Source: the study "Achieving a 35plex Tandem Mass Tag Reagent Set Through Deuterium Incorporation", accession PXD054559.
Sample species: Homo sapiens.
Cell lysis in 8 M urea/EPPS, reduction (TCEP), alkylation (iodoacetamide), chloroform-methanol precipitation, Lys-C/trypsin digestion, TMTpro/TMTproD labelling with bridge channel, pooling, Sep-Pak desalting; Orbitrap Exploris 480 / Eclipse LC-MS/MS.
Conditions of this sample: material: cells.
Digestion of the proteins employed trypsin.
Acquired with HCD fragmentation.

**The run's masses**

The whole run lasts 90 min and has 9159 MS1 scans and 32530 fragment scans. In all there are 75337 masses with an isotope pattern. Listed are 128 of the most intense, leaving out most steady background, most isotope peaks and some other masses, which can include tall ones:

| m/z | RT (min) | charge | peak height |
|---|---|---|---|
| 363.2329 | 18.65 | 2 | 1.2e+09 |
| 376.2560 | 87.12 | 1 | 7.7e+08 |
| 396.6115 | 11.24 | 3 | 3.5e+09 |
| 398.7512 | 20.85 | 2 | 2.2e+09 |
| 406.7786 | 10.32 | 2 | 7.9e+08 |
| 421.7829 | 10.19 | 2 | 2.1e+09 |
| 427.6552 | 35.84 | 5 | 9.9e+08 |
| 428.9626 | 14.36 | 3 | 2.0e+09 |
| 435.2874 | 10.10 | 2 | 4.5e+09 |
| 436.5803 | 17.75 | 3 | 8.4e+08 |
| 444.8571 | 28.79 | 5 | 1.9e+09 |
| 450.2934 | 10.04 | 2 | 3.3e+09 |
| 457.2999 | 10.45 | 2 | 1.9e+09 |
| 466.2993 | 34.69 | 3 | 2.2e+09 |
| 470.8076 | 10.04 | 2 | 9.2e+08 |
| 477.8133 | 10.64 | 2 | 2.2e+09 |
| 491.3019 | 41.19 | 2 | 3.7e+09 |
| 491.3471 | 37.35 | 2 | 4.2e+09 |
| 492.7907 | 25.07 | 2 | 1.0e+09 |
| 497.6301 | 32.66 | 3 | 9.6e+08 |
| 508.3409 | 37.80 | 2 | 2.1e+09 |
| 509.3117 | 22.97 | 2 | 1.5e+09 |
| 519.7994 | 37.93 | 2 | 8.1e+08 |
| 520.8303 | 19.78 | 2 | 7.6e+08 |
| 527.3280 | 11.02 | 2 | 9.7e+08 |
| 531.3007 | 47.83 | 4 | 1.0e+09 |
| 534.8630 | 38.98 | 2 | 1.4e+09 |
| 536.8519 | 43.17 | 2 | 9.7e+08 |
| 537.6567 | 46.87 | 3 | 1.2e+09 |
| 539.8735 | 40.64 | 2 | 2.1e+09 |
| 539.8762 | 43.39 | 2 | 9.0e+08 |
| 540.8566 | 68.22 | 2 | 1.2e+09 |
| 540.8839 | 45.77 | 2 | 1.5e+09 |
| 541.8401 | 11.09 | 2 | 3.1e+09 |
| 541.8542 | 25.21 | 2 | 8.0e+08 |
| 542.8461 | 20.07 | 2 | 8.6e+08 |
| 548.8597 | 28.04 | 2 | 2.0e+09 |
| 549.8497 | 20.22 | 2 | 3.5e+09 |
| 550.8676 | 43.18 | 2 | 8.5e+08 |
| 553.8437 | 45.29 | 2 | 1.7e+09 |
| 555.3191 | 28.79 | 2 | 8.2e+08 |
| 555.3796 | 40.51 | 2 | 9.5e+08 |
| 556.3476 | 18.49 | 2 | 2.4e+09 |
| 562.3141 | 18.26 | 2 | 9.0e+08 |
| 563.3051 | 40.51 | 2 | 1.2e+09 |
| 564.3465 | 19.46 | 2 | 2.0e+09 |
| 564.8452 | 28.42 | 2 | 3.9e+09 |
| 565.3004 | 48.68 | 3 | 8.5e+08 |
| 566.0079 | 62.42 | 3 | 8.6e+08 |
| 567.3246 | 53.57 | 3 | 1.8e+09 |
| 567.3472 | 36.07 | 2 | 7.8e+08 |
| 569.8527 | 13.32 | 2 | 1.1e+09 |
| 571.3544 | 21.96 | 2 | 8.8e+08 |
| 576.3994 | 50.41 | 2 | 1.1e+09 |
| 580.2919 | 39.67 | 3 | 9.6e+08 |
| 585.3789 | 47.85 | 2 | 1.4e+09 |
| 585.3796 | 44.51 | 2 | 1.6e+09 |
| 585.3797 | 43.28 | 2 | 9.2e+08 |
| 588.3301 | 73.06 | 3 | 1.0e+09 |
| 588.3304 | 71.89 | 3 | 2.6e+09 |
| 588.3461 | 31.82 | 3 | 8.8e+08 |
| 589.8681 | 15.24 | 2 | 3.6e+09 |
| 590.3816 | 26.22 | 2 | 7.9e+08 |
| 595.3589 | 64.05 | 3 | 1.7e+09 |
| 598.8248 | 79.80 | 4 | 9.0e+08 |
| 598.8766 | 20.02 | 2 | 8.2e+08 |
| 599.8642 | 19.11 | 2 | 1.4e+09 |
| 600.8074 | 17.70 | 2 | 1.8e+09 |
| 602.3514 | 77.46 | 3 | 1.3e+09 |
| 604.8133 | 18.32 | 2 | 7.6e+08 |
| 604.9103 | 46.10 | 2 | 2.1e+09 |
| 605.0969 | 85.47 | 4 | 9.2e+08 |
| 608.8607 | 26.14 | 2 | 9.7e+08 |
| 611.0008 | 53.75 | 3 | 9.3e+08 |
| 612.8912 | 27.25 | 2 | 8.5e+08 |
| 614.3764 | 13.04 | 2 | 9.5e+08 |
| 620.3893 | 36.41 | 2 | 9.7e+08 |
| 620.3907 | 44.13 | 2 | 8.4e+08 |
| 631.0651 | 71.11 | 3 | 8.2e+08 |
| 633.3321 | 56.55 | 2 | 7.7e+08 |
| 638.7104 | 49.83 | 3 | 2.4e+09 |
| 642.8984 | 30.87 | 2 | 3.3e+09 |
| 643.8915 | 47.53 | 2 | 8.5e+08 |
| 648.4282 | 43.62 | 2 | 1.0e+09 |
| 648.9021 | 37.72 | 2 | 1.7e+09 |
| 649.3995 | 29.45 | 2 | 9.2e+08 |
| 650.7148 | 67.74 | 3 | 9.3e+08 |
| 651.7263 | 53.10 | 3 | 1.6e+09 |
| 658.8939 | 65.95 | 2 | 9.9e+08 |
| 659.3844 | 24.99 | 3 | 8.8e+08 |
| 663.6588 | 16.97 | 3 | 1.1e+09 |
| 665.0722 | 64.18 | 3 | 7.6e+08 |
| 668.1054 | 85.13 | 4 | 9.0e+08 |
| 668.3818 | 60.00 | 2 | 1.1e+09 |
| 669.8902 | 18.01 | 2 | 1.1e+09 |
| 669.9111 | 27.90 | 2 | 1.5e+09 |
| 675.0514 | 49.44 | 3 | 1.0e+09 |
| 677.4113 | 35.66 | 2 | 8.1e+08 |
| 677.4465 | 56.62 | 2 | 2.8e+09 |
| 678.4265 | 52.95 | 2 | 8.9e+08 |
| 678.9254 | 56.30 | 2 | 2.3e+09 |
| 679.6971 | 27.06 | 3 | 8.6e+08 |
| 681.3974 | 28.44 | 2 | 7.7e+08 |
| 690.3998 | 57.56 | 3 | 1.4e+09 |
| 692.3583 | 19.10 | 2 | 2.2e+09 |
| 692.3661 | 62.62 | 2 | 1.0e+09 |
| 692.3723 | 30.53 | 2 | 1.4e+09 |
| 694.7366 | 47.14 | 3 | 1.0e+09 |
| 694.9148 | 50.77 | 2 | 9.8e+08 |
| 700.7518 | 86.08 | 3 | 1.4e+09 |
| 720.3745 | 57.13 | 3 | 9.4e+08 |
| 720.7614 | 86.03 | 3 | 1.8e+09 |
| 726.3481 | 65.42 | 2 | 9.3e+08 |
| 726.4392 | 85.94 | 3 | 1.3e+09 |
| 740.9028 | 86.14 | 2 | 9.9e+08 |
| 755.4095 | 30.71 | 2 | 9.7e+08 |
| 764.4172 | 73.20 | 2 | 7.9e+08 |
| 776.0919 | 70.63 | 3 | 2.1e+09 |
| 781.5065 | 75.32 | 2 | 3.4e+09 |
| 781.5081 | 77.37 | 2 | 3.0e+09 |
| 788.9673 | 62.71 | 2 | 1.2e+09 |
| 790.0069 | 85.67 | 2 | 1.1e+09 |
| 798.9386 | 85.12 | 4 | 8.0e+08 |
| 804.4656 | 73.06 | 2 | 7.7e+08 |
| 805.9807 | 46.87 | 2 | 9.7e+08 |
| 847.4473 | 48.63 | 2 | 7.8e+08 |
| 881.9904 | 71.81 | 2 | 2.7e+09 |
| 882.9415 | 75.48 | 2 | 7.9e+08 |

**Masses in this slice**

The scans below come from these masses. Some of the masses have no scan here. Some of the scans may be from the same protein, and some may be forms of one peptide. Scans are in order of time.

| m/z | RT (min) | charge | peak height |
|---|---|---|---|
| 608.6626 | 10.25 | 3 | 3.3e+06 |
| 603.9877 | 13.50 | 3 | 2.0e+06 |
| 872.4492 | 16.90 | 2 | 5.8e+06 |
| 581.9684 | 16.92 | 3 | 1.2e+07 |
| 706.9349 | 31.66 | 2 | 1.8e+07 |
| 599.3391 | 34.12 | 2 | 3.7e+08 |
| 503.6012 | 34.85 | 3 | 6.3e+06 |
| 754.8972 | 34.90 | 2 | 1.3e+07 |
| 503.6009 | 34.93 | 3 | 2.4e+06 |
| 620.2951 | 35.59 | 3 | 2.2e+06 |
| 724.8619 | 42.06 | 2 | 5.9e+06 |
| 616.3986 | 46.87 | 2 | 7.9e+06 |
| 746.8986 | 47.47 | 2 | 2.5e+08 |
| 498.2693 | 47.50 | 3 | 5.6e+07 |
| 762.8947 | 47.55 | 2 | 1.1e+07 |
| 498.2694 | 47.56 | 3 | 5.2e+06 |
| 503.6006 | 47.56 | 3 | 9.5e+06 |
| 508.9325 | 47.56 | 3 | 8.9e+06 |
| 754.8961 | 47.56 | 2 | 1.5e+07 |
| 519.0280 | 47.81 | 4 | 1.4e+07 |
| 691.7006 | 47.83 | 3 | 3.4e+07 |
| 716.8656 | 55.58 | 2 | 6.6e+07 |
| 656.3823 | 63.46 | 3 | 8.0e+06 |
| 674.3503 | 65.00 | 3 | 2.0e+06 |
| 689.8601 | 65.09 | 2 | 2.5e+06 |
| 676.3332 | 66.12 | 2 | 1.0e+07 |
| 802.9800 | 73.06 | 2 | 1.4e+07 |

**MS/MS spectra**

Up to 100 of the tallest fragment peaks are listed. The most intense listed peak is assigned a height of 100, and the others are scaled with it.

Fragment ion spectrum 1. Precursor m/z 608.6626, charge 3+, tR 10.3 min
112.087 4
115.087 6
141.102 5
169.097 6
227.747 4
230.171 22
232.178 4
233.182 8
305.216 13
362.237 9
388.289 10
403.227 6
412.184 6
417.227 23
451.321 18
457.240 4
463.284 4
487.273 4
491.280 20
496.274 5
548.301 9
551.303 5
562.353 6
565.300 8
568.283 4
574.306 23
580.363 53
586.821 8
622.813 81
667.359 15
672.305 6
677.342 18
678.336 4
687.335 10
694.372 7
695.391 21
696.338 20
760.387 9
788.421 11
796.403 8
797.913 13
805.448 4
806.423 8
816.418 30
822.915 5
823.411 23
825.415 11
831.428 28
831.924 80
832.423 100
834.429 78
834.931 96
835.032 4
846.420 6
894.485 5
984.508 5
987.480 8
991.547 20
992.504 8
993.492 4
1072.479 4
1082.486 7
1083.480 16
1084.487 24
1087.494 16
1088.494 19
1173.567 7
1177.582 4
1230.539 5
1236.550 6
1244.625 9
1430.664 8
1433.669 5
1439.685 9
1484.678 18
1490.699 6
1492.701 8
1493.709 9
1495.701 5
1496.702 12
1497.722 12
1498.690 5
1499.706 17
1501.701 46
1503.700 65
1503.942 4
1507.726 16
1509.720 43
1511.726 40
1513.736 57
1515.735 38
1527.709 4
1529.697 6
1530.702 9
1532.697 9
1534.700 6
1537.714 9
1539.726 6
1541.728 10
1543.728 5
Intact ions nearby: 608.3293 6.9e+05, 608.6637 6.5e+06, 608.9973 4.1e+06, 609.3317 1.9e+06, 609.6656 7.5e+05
Fragment annotation: y1 +K[+304.2071] (451.321) | y2 +E (580.363) | y3 +N[+0.9840] (695.391) | y5 +AQ (894.485) | y6 +P (991.547) | y6++ (496.274) | y9++ +GER (667.359) | b1 +[+304.2071]-G (362.237) | b2 +E (491.280) | b3 +G (548.301) | b4 +E (677.342) | b5++ +R (417.227) | b8++ +PAQ (565.300) | b9 +N[+0.9840] (1244.625) | b9++ (622.813) | b10++ +E (687.335) | y2-H2O (562.353) | y4-H2O (805.448) | y4-NH3 (806.423) | y4-H2O++ (403.227) | y6-H2O++ (487.273) | b5-NH3 (816.418) | b6-NH3++ (457.240) | b7-NH3 (984.508) | b10-H2O++ (678.336) | a2 (463.284) | internal-PAQN[+0.9840] (412.184) | R-NH3 immonium (112.087) | tag ion (305.216)
Candidate: [+304.2071]-GEGERPAQN[+0.9840]EK[+304.2071]
Estimated probability: 99%

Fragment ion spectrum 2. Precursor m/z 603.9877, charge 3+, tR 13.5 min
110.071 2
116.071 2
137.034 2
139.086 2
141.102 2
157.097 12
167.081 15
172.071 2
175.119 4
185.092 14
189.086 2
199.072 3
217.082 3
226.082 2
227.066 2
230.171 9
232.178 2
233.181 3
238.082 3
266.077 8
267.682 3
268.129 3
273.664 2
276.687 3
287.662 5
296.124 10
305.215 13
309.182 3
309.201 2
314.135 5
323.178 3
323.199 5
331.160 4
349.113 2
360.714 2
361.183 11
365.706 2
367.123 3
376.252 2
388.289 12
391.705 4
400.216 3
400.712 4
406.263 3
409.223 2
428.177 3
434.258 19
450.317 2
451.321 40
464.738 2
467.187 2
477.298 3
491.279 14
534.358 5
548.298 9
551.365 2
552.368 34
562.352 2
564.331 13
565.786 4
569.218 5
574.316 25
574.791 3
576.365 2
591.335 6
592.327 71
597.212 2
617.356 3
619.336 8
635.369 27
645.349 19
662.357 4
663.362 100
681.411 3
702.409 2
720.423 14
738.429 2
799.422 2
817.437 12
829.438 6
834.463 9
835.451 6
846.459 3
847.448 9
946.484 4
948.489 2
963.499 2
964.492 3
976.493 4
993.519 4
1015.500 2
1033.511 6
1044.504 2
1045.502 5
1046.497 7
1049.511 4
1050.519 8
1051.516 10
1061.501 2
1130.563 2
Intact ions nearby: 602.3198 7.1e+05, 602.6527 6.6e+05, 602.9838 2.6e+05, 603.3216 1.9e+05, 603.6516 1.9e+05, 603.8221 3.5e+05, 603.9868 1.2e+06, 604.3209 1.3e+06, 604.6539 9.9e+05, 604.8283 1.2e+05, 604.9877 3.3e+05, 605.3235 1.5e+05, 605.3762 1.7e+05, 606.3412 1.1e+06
Fragment annotation: -
Candidate: none found

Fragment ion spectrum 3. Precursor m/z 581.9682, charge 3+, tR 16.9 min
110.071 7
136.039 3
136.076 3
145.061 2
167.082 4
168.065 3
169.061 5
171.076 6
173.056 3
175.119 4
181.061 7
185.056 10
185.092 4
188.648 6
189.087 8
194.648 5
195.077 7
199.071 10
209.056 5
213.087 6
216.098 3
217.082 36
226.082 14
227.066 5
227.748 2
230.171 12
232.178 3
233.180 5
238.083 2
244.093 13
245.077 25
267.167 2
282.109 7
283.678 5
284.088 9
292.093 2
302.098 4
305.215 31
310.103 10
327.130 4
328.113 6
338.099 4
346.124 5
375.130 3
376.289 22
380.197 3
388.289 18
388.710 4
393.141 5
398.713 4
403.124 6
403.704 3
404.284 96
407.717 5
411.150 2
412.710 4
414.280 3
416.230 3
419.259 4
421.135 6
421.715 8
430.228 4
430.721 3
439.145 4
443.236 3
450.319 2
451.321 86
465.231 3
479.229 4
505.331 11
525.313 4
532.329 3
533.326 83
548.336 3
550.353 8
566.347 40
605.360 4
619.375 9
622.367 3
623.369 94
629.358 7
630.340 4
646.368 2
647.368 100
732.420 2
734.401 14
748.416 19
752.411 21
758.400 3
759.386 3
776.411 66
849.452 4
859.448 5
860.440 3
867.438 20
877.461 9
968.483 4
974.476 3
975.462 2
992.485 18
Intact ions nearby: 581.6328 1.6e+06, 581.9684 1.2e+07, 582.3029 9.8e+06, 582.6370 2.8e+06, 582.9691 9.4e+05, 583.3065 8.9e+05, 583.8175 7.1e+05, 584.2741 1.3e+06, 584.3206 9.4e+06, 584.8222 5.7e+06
Fragment annotation: y1 +K[+304.2071] (451.321) | y2 +D (566.347) | y2++ (283.678) | y3 +G (623.369) | y4 +E (752.411) | y5 +D (867.438) | y6 +T (968.483) | b1 +[+304.2071]-V (404.284) | b2 +E (533.326) | b3 +N (647.368) | b4 +E (776.411) | b5 +T (877.461) | b6 +D (992.485) | y2-H2O (548.336) | y3-H2O (605.360) | y4-H2O (734.401) | b3-H2O (629.358) | b3-NH3 (630.340) | b4-H2O (758.400) | b4-NH3 (759.386) | b5-H2O (859.448) | b5-NH3 (860.440) | b6-H2O (974.476) | b6-NH3 (975.462) | a1 (376.289) | a2 (505.331) | a3 (619.375) | a4 (748.416) | internal-GD-CO (145.061) | internal-GD (173.056) | internal-TD-CO (189.087) | internal-TD-H2O (199.071) | internal-EN-CO (216.098) | internal-TD (217.082) | internal-EN-H2O (226.082) | internal-DE-H2O (227.066) | internal-EN (244.093) | internal-DE (245.077) | internal-DEG-H2O (284.088) | internal-DEG (302.098) | internal-ETD-H2O (328.113) | internal-ETD (346.124) | tag ion (305.215)
Candidate: [+304.2071]-VENETDEGDK[+304.2071]
Estimated probability: 99%

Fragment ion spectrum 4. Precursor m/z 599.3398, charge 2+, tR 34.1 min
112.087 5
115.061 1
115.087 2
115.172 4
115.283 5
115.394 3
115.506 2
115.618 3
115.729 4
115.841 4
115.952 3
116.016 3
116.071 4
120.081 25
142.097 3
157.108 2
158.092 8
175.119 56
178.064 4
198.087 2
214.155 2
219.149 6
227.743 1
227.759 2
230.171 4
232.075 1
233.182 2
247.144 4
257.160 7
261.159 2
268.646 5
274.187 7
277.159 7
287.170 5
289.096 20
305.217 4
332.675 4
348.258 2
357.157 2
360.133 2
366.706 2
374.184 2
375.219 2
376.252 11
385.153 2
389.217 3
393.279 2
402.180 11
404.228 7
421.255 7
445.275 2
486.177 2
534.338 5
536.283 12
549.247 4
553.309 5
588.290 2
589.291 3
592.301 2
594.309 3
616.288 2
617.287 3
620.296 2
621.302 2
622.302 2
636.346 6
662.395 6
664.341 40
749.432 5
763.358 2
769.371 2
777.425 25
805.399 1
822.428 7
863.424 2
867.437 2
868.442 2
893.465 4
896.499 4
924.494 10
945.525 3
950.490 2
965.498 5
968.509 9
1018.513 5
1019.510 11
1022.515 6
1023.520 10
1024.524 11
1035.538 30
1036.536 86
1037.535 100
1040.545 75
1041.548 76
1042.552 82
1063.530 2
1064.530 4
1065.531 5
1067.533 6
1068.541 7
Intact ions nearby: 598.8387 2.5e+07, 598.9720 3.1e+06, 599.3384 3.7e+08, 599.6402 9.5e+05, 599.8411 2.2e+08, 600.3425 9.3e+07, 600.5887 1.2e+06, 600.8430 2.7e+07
Fragment annotation: y1 +R (175.119) | y2 +V (274.187) | y3 +F (421.255) | y4 +I (534.338) | y5 +Q (662.395) | y6 +C[+57.0215] (822.428) | b1 +[+304.2071]-A (376.252) | b2 +C[+57.0215] (536.283) | b3 +Q (664.341) | b4 +I (777.425) | b5 +F (924.494) | y1-H2O (157.108) | y1-NH3 (158.092) | y2-NH3 (257.160) | y3-NH3 (404.228) | y6-NH3 (805.399) | a1 (348.258) | a3 (636.346) | a4 (749.432) | a5 (896.499) | internal-QIF (389.217) | internal-C[+57.0215]QI (402.180) | internal-C[+57.0215]QIF (549.247) | R-NH3 immonium (112.087) | F immonium (120.081) | tag ion (305.217)
Candidate: [+304.2071]-AC[+57.0215]QIFVR
Estimated probability: 99%

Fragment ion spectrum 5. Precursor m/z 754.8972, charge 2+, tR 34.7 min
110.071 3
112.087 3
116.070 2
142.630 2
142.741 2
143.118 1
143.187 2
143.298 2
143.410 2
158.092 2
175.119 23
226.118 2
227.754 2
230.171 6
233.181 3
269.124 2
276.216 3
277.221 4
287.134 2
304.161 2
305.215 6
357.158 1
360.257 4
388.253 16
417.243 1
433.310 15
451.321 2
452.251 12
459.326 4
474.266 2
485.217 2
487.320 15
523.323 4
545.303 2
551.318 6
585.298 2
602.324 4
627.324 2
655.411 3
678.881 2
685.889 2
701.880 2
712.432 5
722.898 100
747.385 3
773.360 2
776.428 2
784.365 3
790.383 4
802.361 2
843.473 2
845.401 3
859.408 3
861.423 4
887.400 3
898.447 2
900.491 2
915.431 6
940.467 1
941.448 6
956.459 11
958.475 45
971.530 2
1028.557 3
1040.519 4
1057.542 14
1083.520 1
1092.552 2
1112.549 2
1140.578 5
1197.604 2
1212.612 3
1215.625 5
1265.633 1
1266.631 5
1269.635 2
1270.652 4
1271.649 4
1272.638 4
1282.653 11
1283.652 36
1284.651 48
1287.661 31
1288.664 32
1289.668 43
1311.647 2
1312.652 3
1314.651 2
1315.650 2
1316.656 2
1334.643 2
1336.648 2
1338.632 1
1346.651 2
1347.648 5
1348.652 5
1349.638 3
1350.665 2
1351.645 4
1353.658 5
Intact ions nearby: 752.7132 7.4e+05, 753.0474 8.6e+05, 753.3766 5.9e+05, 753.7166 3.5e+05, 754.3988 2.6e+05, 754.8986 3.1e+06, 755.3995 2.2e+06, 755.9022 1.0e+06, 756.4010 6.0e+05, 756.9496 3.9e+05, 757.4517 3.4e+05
Fragment annotation: y1 +R (175.119) | y2 +E (304.161) | y3 +L (417.243) | y4 +G (474.266) | y5 +A (545.303) | y6 +G (602.324) | y8 +GM (790.383) | y9 +A (861.423) | y10 +P (958.475) | y11 +V (1057.542) | b1 +[+304.2071]-M[+15.9949] (452.251) | b2 +V (551.318) | b5 +PAG (776.428) | b9 (1092.552) | y1-NH3 (158.092) | y2-NH3 (287.134) | y6-NH3 (585.298) | y8-NH3 (773.360) | y10-H2O (940.467) | y10-NH3 (941.448) | y11-NH3 (1040.519) | b2-CH4SO (487.320) | b4-CH4SO (655.411) | b5-CH4SO (712.432) | b6-CH4SO (843.473) | b7-CH4SO (900.491) | b8-CH4SO (971.530) | b9-CH4SO (1028.557) | b11-H2O (1316.656) | a2 (523.323) | precursor-CH4SO++ (722.898) | internal-PAG (226.118) | internal-PAGM (357.158) | internal-PAGMGA (485.217) | R-NH3 immonium (112.087) | tag ion (305.215)
Candidate: [+304.2071]-M[+15.9949]VPAGMGAGLER
Estimated probability: 99%

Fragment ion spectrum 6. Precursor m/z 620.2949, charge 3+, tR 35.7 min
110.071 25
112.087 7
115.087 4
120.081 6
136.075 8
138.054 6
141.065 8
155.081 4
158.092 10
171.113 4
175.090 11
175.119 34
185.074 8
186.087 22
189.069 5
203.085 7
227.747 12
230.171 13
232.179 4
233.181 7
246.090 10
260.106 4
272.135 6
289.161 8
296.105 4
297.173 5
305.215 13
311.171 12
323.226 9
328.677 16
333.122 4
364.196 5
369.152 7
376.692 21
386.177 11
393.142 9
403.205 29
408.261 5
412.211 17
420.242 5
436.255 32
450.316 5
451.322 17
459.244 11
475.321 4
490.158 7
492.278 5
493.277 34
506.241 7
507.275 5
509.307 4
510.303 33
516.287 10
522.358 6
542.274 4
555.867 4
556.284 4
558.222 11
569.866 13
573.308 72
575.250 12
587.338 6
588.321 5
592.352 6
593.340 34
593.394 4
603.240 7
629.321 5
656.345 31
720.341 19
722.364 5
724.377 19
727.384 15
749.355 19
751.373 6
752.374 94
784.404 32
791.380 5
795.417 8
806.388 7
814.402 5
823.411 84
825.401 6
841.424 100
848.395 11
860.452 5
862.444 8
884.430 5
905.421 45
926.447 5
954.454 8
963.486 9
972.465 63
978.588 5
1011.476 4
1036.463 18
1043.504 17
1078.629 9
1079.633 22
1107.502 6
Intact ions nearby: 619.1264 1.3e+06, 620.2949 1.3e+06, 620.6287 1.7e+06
Fragment annotation: y1 +R (175.119) | y2 +N (289.161) | y3 +N (403.205) | y4 +I (516.287) | y5 +G (573.308) | y6 +M[+15.9949] (720.341) | y7 +A (791.380) | y8 +G (848.395) | y9 +G (905.421) | y10 +M (1036.463) | y11 +A (1107.502) | b1 +[+304.2071]-M (436.255) | b2 +G (493.277) | b4 +QM (752.374) | b5 +A (823.411) | b6 +M (954.454) | b7 +G (1011.476) | y1-NH3 (158.092) | y2-NH3 (272.135) | y3-NH3 (386.177) | y5-NH3 (556.284) | y6-CH4SO (656.345) | y7-CH4SO (727.384) | y8-CH4SO (784.404) | y9-CH4SO (841.424) | y10-CH4SO (972.465) | y11-CH4SO (1043.504) | b5-NH3 (806.388) | a1 (408.261) | a3 (593.340) | a4 (724.377) | a5 (795.417) | internal-GI (171.113) | internal-MA-CO (175.090) | internal-GQ (186.087) | internal-MG (189.069) | internal-MA (203.085) | internal-MGG (246.090) | internal-QM (260.106) | internal-GGAM[+15.9949] (333.122) | R-NH3 immonium (112.087) | tag ion (305.215)
Candidate: [+304.2071]-MGQMAMGGAM[+15.9949]GINNR
Estimated probability: 99%

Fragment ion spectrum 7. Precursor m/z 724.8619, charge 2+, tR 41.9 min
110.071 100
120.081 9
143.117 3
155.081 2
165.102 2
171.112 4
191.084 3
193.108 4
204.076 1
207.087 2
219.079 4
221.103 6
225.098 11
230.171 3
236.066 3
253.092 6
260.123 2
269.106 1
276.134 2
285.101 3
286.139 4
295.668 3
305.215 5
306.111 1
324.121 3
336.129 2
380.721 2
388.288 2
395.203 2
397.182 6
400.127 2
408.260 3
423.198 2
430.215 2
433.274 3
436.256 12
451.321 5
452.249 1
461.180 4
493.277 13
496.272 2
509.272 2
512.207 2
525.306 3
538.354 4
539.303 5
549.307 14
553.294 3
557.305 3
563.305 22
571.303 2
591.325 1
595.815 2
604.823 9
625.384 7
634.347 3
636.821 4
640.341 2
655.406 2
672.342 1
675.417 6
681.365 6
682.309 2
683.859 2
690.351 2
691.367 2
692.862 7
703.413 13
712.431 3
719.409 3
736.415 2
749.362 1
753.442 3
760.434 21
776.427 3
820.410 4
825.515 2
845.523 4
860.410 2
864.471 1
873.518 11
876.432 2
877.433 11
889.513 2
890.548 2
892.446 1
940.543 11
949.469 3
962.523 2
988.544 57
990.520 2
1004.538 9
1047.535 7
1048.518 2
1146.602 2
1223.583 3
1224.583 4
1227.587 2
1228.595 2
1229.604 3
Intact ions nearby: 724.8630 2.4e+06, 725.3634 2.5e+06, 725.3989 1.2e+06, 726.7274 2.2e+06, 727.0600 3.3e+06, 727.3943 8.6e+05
Fragment annotation: y3 +M[+15.9949]AS (324.121) | y4 +H (461.180) | b1 +[+304.2071]-M (436.256) | b2 +G (493.277) | b4 +PL (703.413) | b5 +G (760.434) | b6 +L (873.518) | b7 +D (988.544) | b8++ +H (563.305) | b9++ +M[+15.9949] (636.821) | b10++ +A (672.342) | y3-CH4SO (260.123) | y3-H2O (306.111) | y4-CH4SO (397.182) | y5-CH4SO (512.207) | y9-CH4SO (892.446) | y10-CH4SO (949.469) | a1 (408.260) | a4 (675.417) | a6 (845.523) | precursor-CH4SO++ (692.862) | internal-LG-CO (143.117) | internal-GP (155.081) | internal-LG (171.112) | internal-M[+15.9949]A-CO (191.084) | internal-M[+15.9949]A (219.079) | internal-DH-CO (225.098) | internal-DH (253.092) | internal-HM[+15.9949] (285.101) | internal-GLD (286.139) | internal-DHM[+15.9949] (400.127) | internal-GLDH (423.198) | internal-PLGLD (496.272) | H immonium (110.071) | tag ion (305.215)
Candidate: [+304.2071]-MGPLGLDHM[+15.9949]AS
Estimated probability: 99%

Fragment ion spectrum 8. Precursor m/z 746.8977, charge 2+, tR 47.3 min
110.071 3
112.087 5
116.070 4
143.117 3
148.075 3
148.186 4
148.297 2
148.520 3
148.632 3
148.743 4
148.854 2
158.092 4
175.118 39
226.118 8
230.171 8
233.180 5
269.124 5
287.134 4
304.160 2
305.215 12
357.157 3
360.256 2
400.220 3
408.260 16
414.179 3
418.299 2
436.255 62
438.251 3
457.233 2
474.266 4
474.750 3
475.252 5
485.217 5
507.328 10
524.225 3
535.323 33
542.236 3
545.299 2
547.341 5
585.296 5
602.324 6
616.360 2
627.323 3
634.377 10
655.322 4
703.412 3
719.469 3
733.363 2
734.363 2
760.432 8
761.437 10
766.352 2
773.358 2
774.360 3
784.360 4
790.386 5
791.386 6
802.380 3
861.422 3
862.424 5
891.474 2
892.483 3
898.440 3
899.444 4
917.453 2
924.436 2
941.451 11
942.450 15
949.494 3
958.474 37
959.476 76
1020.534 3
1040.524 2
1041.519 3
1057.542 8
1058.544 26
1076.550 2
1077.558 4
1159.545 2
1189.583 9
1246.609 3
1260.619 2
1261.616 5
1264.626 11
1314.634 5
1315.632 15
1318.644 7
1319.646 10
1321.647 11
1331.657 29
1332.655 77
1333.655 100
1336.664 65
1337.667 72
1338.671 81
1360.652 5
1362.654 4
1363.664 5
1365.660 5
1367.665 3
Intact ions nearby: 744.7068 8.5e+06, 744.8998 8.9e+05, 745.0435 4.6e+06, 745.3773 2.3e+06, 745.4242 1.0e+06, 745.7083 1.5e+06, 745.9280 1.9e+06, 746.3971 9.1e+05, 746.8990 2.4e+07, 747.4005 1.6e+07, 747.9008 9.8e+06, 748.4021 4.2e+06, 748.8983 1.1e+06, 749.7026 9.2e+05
Against scan 5, the neutral mass is about 16.00 Da lighter. The peaks in common include that scan's y2, y4, y5, y6, y8, y9, y10 and y11. Shifted by that mass: scan 5's b1 to 436.255, b2 to 535.323, b5 to 760.432, b9 to 1076.550.
Fragment annotation: y1 +R (175.118) | y2 +E (304.160) | y4 +GL (474.266) | y5 +A (545.299) | y6 +G (602.324) | y7 +M (733.363) | y8 +G (790.386) | y9 +A (861.422) | y10 +P (958.474) | y11 +V (1057.542) | b1 +[+304.2071]-M (436.255) | b2 +V (535.323) | b4 +PA (703.412) | b5 +G (760.432) | b6 +M (891.474) | b9 +GAG (1076.550) | y1-NH3 (158.092) | y2-NH3 (287.134) | y3-NH3 (400.220) | y6-NH3 (585.296) | y8-NH3 (773.358) | y10-NH3 (941.451) | y11-NH3 (1040.524) | b9-H2O (1058.544) | a1 (408.260) | a2 (507.328) | internal-PAG (226.118) | internal-PAGM (357.157) | internal-PAGMG (414.179) | internal-PAGMGA (485.217) | R-NH3 immonium (112.087) | tag ion (305.215) | y8 M+1 (791.386) | y11-NH3 M+1 (1041.519)
Candidate: [+304.2071]-MVPAGMGAGLER
Estimated probability: 99%

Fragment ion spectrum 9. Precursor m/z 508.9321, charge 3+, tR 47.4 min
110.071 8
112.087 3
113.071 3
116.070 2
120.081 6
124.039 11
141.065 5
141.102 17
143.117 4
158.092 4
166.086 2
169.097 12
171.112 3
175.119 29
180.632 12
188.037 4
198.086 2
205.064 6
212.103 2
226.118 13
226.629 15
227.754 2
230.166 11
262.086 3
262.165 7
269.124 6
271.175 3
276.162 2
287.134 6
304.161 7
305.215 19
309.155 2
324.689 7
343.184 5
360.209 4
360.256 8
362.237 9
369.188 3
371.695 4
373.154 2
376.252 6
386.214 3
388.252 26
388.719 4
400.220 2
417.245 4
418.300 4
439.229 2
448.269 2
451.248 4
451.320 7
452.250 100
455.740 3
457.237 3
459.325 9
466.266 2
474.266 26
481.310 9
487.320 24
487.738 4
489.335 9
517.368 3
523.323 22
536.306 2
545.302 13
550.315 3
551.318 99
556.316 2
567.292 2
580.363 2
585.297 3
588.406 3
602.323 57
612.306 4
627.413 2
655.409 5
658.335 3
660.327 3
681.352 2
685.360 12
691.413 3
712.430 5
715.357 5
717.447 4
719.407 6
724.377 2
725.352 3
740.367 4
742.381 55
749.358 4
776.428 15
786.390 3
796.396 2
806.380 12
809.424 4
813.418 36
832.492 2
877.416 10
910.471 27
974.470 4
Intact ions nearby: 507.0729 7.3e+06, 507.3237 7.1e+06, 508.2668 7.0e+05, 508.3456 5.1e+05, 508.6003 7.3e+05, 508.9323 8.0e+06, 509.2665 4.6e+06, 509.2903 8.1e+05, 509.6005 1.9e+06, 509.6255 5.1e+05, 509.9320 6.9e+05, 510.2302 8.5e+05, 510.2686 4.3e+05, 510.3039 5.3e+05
Compared with scan 5, the neutral mass is about 15.99 Da heavier. The peaks in common include scan 5's b2, b5, y1, y2, y3, y4, y5 and y6. Shifted by that mass: scan 5's y8 to 806.380, y9 to 877.416, y10 to 974.470.
Fragment annotation: y1 +R (175.119) | y2 +E (304.161) | y3 +L (417.245) | y4 +G (474.266) | y5 +A (545.302) | y6 +G (602.323) | y7 +M[+15.9949] (749.358) | y8 +G (806.380) | y9 +A (877.416) | y10 +P (974.470) | y10++ (487.738) | b1 +[+304.2071]-M[+15.9949] (452.250) | b2 +V (551.318) | b4 +PA (719.407) | b5 +G (776.428) | y1-NH3 (158.092) | y2-NH3 (287.134) | y3-NH3 (400.220) | y4-NH3 (457.237) | y6-NH3 (585.297) | y7-CH4SO (685.360) | y8-CH4SO (742.381) | y9-CH4SO (813.418) | y10-CH4SO (910.471) | y10-CH4SO++ (455.740) | b2-CH4SO (487.320) | b4-CH4SO (655.409) | b5-CH4SO (712.430) | a2 (523.323) | a4 (691.413) | internal-PA-CO (141.102) | internal-GL-CO (143.117) | internal-PA (169.097) | internal-GL (171.112) | internal-GM[+15.9949] (205.064) | internal-PAG (226.118) | internal-GM[+15.9949]G (262.086) | internal-PAGM[+15.9949] (373.154) | R-NH3 immonium (112.087) | tag ion (305.215)
Candidate: [+304.2071]-M[+15.9949]VPAGM[+15.9949]GAGLER
Estimated probability: 99%

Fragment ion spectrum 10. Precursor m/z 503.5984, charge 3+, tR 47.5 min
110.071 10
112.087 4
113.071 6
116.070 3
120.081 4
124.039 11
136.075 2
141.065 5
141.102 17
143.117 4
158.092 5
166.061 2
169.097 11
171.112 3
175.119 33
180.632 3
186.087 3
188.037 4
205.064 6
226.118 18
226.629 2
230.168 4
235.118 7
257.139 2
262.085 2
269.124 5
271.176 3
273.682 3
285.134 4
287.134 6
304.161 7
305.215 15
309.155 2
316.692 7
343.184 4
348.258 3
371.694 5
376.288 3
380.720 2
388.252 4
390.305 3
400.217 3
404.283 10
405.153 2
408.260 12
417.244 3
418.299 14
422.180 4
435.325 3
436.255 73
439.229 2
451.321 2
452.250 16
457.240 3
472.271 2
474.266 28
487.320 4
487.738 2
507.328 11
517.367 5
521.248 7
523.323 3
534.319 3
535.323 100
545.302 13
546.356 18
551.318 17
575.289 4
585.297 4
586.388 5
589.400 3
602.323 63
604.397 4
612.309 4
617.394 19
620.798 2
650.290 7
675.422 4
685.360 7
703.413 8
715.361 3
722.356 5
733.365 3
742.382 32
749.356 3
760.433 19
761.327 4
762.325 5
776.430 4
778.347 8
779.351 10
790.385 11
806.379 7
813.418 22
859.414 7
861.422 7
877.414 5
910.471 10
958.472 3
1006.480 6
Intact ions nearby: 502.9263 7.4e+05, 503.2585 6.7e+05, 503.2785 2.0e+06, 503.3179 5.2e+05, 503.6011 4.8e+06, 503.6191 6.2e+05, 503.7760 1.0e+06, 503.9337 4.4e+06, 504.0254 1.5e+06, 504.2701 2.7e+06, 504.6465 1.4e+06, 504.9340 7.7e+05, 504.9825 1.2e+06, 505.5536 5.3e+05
The same neutral mass as scan 5, in a different charge state, but 13 min later. A modification may sit on another residue here, which would move the fragments between the two sites. The peaks in common include scan 5's y1, y2, y3, y4, y5 and y6.
Fragment annotation: y1 +R (175.119) | y2 +E (304.161) | y3 +L (417.244) | y4 +G (474.266) | y5 +A (545.302) | y6 +G (602.323) | y7 +M[+15.9949] (749.356) | y8 +G (806.379) | y9 +A (877.414) | y10++ +P (487.738) | b1 +[+304.2071]-M (436.255) | b2 +V (535.323) | b4 +PA (703.413) | b5 +G (760.433) | y1-NH3 (158.092) | y2-NH3 (287.134) | y3-NH3 (400.217) | y4-NH3 (457.240) | y6-NH3 (585.297) | y7-CH4SO (685.360) | y8-CH4SO (742.382) | y9-CH4SO (813.418) | y9-H2O (859.414) | y10-CH4SO (910.471) | a1 (408.260) | a2 (507.328) | internal-PA-CO (141.102) | internal-GL-CO (143.117) | internal-PA (169.097) | internal-GL (171.112) | internal-GAG (186.087) | internal-GM[+15.9949] (205.064) | internal-PAG (226.118) | internal-GM[+15.9949]G (262.085) | R-NH3 immonium (112.087) | tag ion (305.215)
Candidate: [+304.2071]-MVPAGM[+15.9949]GAGLER
Estimated probability: 99%
Another precursor seems to contribute: [+304.2071]-LQALQEVC[+57.0215]SR (3+, m/z 503.28): y3 (422.180) | y4 (521.248) | b2 (546.356) | b3 (617.394) | y5 (650.290) | y6 (778.347)

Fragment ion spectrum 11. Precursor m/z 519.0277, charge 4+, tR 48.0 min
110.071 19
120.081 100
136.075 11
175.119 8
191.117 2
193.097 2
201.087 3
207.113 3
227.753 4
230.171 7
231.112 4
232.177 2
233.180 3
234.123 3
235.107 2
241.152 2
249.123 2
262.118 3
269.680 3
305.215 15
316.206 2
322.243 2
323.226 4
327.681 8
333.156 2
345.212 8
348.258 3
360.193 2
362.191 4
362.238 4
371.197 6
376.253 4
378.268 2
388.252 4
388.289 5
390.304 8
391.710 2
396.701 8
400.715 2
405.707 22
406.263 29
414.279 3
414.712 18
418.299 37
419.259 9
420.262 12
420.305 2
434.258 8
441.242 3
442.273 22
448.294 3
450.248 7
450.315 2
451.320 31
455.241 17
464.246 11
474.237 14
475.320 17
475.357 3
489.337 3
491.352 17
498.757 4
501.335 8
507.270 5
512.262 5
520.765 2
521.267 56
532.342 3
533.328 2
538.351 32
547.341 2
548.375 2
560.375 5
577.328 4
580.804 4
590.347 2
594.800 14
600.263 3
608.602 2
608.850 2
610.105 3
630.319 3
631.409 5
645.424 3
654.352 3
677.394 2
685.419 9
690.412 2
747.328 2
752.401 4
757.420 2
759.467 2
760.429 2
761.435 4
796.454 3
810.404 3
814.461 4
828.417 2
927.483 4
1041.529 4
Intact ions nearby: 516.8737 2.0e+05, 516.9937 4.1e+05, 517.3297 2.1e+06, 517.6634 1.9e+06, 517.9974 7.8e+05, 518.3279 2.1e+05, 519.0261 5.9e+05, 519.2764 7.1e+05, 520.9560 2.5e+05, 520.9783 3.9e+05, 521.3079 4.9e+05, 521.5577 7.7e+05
Fragment annotation: y1 +K[+304.2071] (451.320) | y2 +S (538.351) | y2++ (269.680) | y3 +F (685.419) | y4 +E (814.461) | b1 +[+304.2071]-H (442.273) | b3 +PD (654.352) | b3++ (327.681) | b4++ +S (371.197) | b5 +S (828.417) | b5++ (414.712) | b6 +V (927.483) | b6++ (464.246) | b7 +N (1041.529) | b7++ (521.267) | b8++ +F (594.800) | b9++ +A (630.319) | y4-H2O (796.454) | b4-H2O++ (362.191) | b5-H2O (810.404) | b5-H2O++ (405.707) | b6-H2O++ (455.241) | b7-H2O++ (512.262) | a1 (414.279) | internal-AE (201.087) | internal-FS-CO (207.113) | internal-NF-CO (234.123) | internal-FS (235.107) | internal-NF (262.118) | internal-NFA (333.156) | internal-PDSSVN (600.263) | H immonium (110.071) | F immonium (120.081) | tag ion (305.215)
Candidate: [+304.2071]-HPDSSVNFAEFSK[+304.2071]
Estimated probability: 99%

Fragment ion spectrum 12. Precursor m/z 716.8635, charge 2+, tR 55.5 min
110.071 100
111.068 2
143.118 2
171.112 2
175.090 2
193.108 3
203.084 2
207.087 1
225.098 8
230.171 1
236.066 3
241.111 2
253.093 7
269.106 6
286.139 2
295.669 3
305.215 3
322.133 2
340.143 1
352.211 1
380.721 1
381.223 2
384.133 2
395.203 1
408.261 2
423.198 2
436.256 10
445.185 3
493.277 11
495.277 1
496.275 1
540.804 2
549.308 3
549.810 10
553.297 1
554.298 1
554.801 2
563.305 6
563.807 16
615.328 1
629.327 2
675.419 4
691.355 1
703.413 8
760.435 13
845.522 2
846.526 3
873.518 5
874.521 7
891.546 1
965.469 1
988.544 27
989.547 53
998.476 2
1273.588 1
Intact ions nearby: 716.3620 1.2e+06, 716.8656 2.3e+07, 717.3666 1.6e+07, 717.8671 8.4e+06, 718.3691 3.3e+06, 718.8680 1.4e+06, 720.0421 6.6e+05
Compared with scan 7, the neutral mass is about 16.00 Da lighter. Shared peaks include that scan's b1, b2, b4, b5, b6, b7 and b8++. Shifted by that mass: scan 7's y4 to 445.185.
Fragment annotation: y4 (445.185) | b1 +[+304.2071]-M (436.256) | b2 +G (493.277) | b4 +PL (703.413) | b5 +G (760.435) | b6 +L (873.518) | b7 +D (988.544) | b8++ +H (563.305) | b8-H2O++ (554.298) | a1 (408.261) | a4 (675.419) | a6 (845.522) | internal-LG-CO (143.118) | internal-LG (171.112) | internal-MA-CO (175.090) | internal-MA (203.084) | internal-DH-CO (225.098) | internal-HM-CO (241.111) | internal-DH (253.093) | internal-HM (269.106) | internal-GLD (286.139) | internal-HMA (340.143) | internal-DHM (384.133) | internal-GLDH (423.198) | internal-PLGLD (496.275) | H immonium (110.071) | tag ion (305.215) | b8-H2O++ M+1 (554.801)
Candidate: [+304.2071]-MGPLGLDHMAS
Estimated probability: 99%

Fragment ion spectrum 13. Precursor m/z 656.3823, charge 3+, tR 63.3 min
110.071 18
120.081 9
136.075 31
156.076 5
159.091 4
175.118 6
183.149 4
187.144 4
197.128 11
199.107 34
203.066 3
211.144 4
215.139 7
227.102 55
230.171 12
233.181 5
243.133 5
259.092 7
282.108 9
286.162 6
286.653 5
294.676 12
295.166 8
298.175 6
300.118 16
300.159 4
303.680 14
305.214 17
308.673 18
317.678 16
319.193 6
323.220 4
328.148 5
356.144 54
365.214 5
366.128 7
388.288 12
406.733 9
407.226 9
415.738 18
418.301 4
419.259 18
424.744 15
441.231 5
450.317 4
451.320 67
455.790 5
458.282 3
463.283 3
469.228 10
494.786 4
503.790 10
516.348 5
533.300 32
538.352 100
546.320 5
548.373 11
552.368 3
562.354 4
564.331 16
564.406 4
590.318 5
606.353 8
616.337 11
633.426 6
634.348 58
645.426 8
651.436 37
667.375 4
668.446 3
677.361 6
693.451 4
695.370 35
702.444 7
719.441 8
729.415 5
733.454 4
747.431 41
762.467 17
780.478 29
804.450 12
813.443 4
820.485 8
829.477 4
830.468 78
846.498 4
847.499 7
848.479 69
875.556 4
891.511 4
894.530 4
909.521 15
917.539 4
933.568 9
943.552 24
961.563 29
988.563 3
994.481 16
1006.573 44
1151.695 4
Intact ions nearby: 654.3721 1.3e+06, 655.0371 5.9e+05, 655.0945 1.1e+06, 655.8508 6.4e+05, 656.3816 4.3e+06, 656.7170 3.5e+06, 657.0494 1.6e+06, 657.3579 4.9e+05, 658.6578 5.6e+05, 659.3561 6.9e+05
Fragment annotation: y1 +K[+304.2071] (451.320) | y2 +S (538.352) | y3 +L (651.436) | y4 +E (780.478) | y5 +E (909.521) | y6 +P (1006.573) | y6++ (503.790) | b1 +[+304.2071]-N (419.259) | b2 +N (533.300) | b3 +T (634.348) | b4 +L (747.431) | b5 +T (848.479) | b6 +L (961.563) | y3-H2O (633.426) | y4-H2O (762.467) | y5-H2O (891.511) | y6-H2O (988.563) | y6-H2O++ (494.786) | b3-H2O (616.337) | b4-H2O (729.415) | b5-H2O (830.468) | b6-H2O (943.552) | a3 (606.353) | a4 (719.441) | a5 (820.485) | a6 (933.568) | internal-LP-CO (183.149) | internal-TL-CO (187.144) | internal-TL-H2O (197.128) | internal-PE-CO (199.107) | internal-LP (211.144) | internal-TL (215.139) | internal-PE (227.102) | internal-EL (243.133) | internal-EE (259.092) | internal-PEE (356.144) | internal-TLPE (441.231) | internal-LPEE (469.228) | tag ion (305.214)
Candidate: [+304.2071]-NNTLTLPEELSK[+304.2071]
Estimated probability: 99%

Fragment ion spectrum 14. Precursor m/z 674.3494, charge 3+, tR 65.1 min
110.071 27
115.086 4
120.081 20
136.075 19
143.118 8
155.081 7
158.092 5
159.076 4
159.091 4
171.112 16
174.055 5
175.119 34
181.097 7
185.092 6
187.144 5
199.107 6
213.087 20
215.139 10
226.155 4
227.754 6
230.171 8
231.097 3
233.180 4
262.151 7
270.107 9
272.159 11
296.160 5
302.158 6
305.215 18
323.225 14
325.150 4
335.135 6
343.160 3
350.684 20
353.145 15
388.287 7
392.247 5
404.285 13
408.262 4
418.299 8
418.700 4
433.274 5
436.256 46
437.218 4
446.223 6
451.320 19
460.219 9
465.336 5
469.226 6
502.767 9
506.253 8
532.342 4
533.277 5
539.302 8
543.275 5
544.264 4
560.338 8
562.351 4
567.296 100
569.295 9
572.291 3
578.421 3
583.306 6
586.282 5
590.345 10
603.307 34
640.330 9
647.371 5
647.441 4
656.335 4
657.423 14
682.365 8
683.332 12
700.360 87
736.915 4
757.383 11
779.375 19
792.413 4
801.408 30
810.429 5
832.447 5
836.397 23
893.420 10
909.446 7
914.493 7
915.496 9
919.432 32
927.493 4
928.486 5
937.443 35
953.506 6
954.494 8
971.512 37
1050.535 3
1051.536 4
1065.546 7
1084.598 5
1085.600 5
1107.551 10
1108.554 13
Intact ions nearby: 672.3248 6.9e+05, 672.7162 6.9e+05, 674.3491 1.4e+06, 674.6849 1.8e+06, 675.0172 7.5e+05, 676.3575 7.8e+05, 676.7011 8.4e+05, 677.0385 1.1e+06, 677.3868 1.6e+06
Fragment annotation: y1 +R (175.119) | y4 +TTE (506.253) | y5 +P (603.307) | y5++ (302.158) | y6 +P (700.360) | y6++ (350.684) | y7 +T (801.408) | y8 +L (914.493) | y9 +G (971.512) | y10 +L (1084.598) | b1 +[+304.2071]-M (436.256) | b2 +M (567.296) | b4 +PD (779.375) | b5 +G (836.397) | b6 +T (937.443) | b7 +L (1050.535) | b8 +G (1107.551) | y1-NH3 (158.092) | y5-NH3 (586.282) | y6-NH3 (683.332) | y9-H2O (953.506) | y9-NH3 (954.494) | b6-H2O (919.432) | a1 (408.262) | a2 (539.302) | a6 (909.446) | internal-LG-CO (143.118) | internal-GT (159.076) | internal-LG (171.112) | internal-TP-H2O (181.097) | internal-PD-CO (185.092) | internal-TL-CO (187.144) | internal-TP (199.107) | internal-PD (213.087) | internal-TL (215.139) | internal-TE (231.097) | internal-PDG (270.107) | internal-GTL (272.159) | internal-TPP (296.160) | tag ion (305.215) | b7 M+1 (1051.536) | y10 M+1 (1085.600) | b8 M+1 (1108.554)
Candidate: [+304.2071]-MMPDGTLGLTPPTTER
Estimated probability: 99%

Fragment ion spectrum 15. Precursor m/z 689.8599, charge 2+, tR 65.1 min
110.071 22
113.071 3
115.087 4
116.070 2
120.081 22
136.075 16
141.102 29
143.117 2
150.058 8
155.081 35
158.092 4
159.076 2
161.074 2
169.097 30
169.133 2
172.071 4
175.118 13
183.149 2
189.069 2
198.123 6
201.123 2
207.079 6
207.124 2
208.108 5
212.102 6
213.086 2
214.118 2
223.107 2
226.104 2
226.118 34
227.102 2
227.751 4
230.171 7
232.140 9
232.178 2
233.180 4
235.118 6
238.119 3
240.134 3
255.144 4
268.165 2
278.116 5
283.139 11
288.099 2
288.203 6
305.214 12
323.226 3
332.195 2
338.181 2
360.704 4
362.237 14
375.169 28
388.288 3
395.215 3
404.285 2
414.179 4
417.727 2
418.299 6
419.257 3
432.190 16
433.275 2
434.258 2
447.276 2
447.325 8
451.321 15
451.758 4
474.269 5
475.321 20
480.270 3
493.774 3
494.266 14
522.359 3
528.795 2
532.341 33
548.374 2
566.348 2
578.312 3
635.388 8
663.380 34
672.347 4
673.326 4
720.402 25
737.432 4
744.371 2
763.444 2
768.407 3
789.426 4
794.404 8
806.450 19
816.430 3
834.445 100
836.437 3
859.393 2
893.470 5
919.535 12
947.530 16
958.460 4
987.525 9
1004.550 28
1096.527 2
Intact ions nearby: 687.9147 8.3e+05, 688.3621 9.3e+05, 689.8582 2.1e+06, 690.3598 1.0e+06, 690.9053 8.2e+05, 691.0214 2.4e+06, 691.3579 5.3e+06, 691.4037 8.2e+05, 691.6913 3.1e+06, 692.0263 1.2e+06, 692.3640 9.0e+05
Fragment annotation: y1 +M (150.058) | y2 +G (207.079) | y3 +A (278.116) | y4 +P (375.169) | y5 +G (432.190) | b1 +[+304.2071]-G (362.237) | b2 +I (475.321) | b3 +G (532.341) | b4 +M (663.380) | b5 +G (720.402) | b6 +N (834.445) | b7 +I (947.530) | b8 +G (1004.550) | y2-H2O (189.069) | b6-H2O (816.430) | b8-NH3 (987.525) | a2 (447.325) | a4 (635.388) | a6 (806.450) | a7 (919.535) | internal-PA-CO (141.102) | internal-GP (155.081) | internal-PA (169.097) | internal-GN (172.071) | internal-GPA (226.118) | internal-IGP (268.165) | internal-GPAG (283.139) | tag ion (305.214)
Candidate: [+304.2071]-GIGMGNIGPAGM
Estimated probability: 99%

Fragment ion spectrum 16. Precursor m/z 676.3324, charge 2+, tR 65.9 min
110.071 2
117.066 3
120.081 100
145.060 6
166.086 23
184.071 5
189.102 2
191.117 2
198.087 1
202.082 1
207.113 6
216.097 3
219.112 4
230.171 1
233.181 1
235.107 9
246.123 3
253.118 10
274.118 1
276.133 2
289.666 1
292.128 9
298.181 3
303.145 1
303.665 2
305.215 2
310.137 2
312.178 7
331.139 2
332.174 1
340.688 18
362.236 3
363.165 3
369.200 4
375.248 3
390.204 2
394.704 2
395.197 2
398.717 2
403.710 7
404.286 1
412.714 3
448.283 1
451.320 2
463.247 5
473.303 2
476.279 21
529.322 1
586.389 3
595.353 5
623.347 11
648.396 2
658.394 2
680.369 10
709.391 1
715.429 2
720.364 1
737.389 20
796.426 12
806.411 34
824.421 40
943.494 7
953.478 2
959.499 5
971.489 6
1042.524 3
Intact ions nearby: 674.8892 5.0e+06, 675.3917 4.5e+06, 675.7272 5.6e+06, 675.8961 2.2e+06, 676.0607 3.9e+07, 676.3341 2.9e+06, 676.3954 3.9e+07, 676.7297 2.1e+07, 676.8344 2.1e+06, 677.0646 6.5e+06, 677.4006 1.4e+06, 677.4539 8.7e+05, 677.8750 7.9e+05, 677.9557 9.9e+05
Fragment annotation: y1 +F (166.086) | y2 +S (253.118) | y3 +G (310.137) | b1 +[+304.2071]-G (362.236) | b2 +N (476.279) | b3 +F (623.347) | b4 +G (680.369) | b5 +G (737.389) | b6 +S (824.421) | b7 +F (971.489) | b8 +A (1042.524) | y2-H2O (235.107) | y3-H2O (292.128) | y4-H2O (363.165) | b5-NH3 (720.364) | b6-H2O (806.411) | b7-H2O (953.478) | a2 (448.283) | a3 (595.353) | a5 (709.391) | a6 (796.426) | a7 (943.494) | internal-GS-CO (117.066) | internal-GS (145.060) | internal-GGS-H2O (184.071) | internal-FA-CO (191.117) | internal-AGS-H2O (198.087) | internal-GGS (202.082) | internal-AGS (216.097) | internal-FA (219.112) | internal-FAG (276.133) | F immonium (120.081) | tag ion (305.215)
Candidate: [+304.2071]-GNFGGSFAGSF
Estimated probability: 99%

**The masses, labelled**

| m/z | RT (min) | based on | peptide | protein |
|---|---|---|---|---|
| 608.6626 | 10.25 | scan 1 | [+304.2071]-GEGERPAQN[+0.9840]EK[+304.2071] | HNRNPM |
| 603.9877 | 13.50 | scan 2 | unknown | - |
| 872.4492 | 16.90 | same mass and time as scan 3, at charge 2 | [+304.2071]-VENETDEGDK[+304.2071] | SMARCC1 |
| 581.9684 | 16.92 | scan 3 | [+304.2071]-VENETDEGDK[+304.2071] | SMARCC1 |
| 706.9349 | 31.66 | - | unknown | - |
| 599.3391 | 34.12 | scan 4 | [+304.2071]-AC[+57.0215]QIFVR | HNRNPM |
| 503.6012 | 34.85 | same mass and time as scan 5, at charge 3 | [+304.2071]-M[+15.9949]VPAGMGAGLER | HNRNPM |
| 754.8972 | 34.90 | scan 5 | [+304.2071]-M[+15.9949]VPAGMGAGLER | HNRNPM |
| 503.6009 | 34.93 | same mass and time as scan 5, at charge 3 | [+304.2071]-M[+15.9949]VPAGMGAGLER | HNRNPM |
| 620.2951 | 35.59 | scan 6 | [+304.2071]-MGQMAMGGAM[+15.9949]GINNR | NONO |
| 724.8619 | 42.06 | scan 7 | [+304.2071]-MGPLGLDHM[+15.9949]AS | HNRNPM |
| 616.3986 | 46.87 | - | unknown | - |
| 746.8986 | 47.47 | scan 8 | [+304.2071]-MVPAGMGAGLER | HNRNPM |
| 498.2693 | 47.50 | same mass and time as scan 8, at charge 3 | [+304.2071]-MVPAGMGAGLER | HNRNPM |
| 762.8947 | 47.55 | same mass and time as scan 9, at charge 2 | [+304.2071]-M[+15.9949]VPAGM[+15.9949]GAGLER | HNRNPM |
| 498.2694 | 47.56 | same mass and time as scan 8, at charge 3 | [+304.2071]-MVPAGMGAGLER | HNRNPM |
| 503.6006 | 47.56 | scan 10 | [+304.2071]-MVPAGM[+15.9949]GAGLER | HNRNPM |
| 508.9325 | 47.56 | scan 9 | [+304.2071]-M[+15.9949]VPAGM[+15.9949]GAGLER | HNRNPM |
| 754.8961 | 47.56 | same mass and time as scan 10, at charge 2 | [+304.2071]-MVPAGM[+15.9949]GAGLER | HNRNPM |
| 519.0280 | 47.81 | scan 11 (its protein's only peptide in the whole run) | [+304.2071]-HPDSSVNFAEFSK[+304.2071] | HMGB2 (rests on one peptide) |
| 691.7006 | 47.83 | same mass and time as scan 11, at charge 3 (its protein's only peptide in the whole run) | [+304.2071]-HPDSSVNFAEFSK[+304.2071] | HMGB2 (rests on one peptide) |
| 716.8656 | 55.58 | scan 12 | [+304.2071]-MGPLGLDHMAS | HNRNPM |
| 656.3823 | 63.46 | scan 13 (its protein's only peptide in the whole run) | [+304.2071]-NNTLTLPEELSK[+304.2071] | ZNF644 (rests on one peptide) |
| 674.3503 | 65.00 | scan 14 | [+304.2071]-MMPDGTLGLTPPTTER | NONO |
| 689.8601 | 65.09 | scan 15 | [+304.2071]-GIGMGNIGPAGM | HNRNPM |
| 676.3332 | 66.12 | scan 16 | [+304.2071]-GNFGGSFAGSF | HNRNPM |
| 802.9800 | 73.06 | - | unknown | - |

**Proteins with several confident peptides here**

- Scans 1, 4, 5, 7, 8, 9, 10, 12, 15 and 16: 6 peptides of Heterogeneous nuclear ribonucleoprotein M (HNRNPM, P52272). These scans cover residues 38-48, 323-334, 457-467, 532-543, 628-638 and 652-658 of its 730 residues.
- Scans 6 and 14: 2 peptides of Non-POU domain-containing octamer-binding protein (NONO, Q15233). These scans cover residues 384-398 and 419-434 of its 471 residues.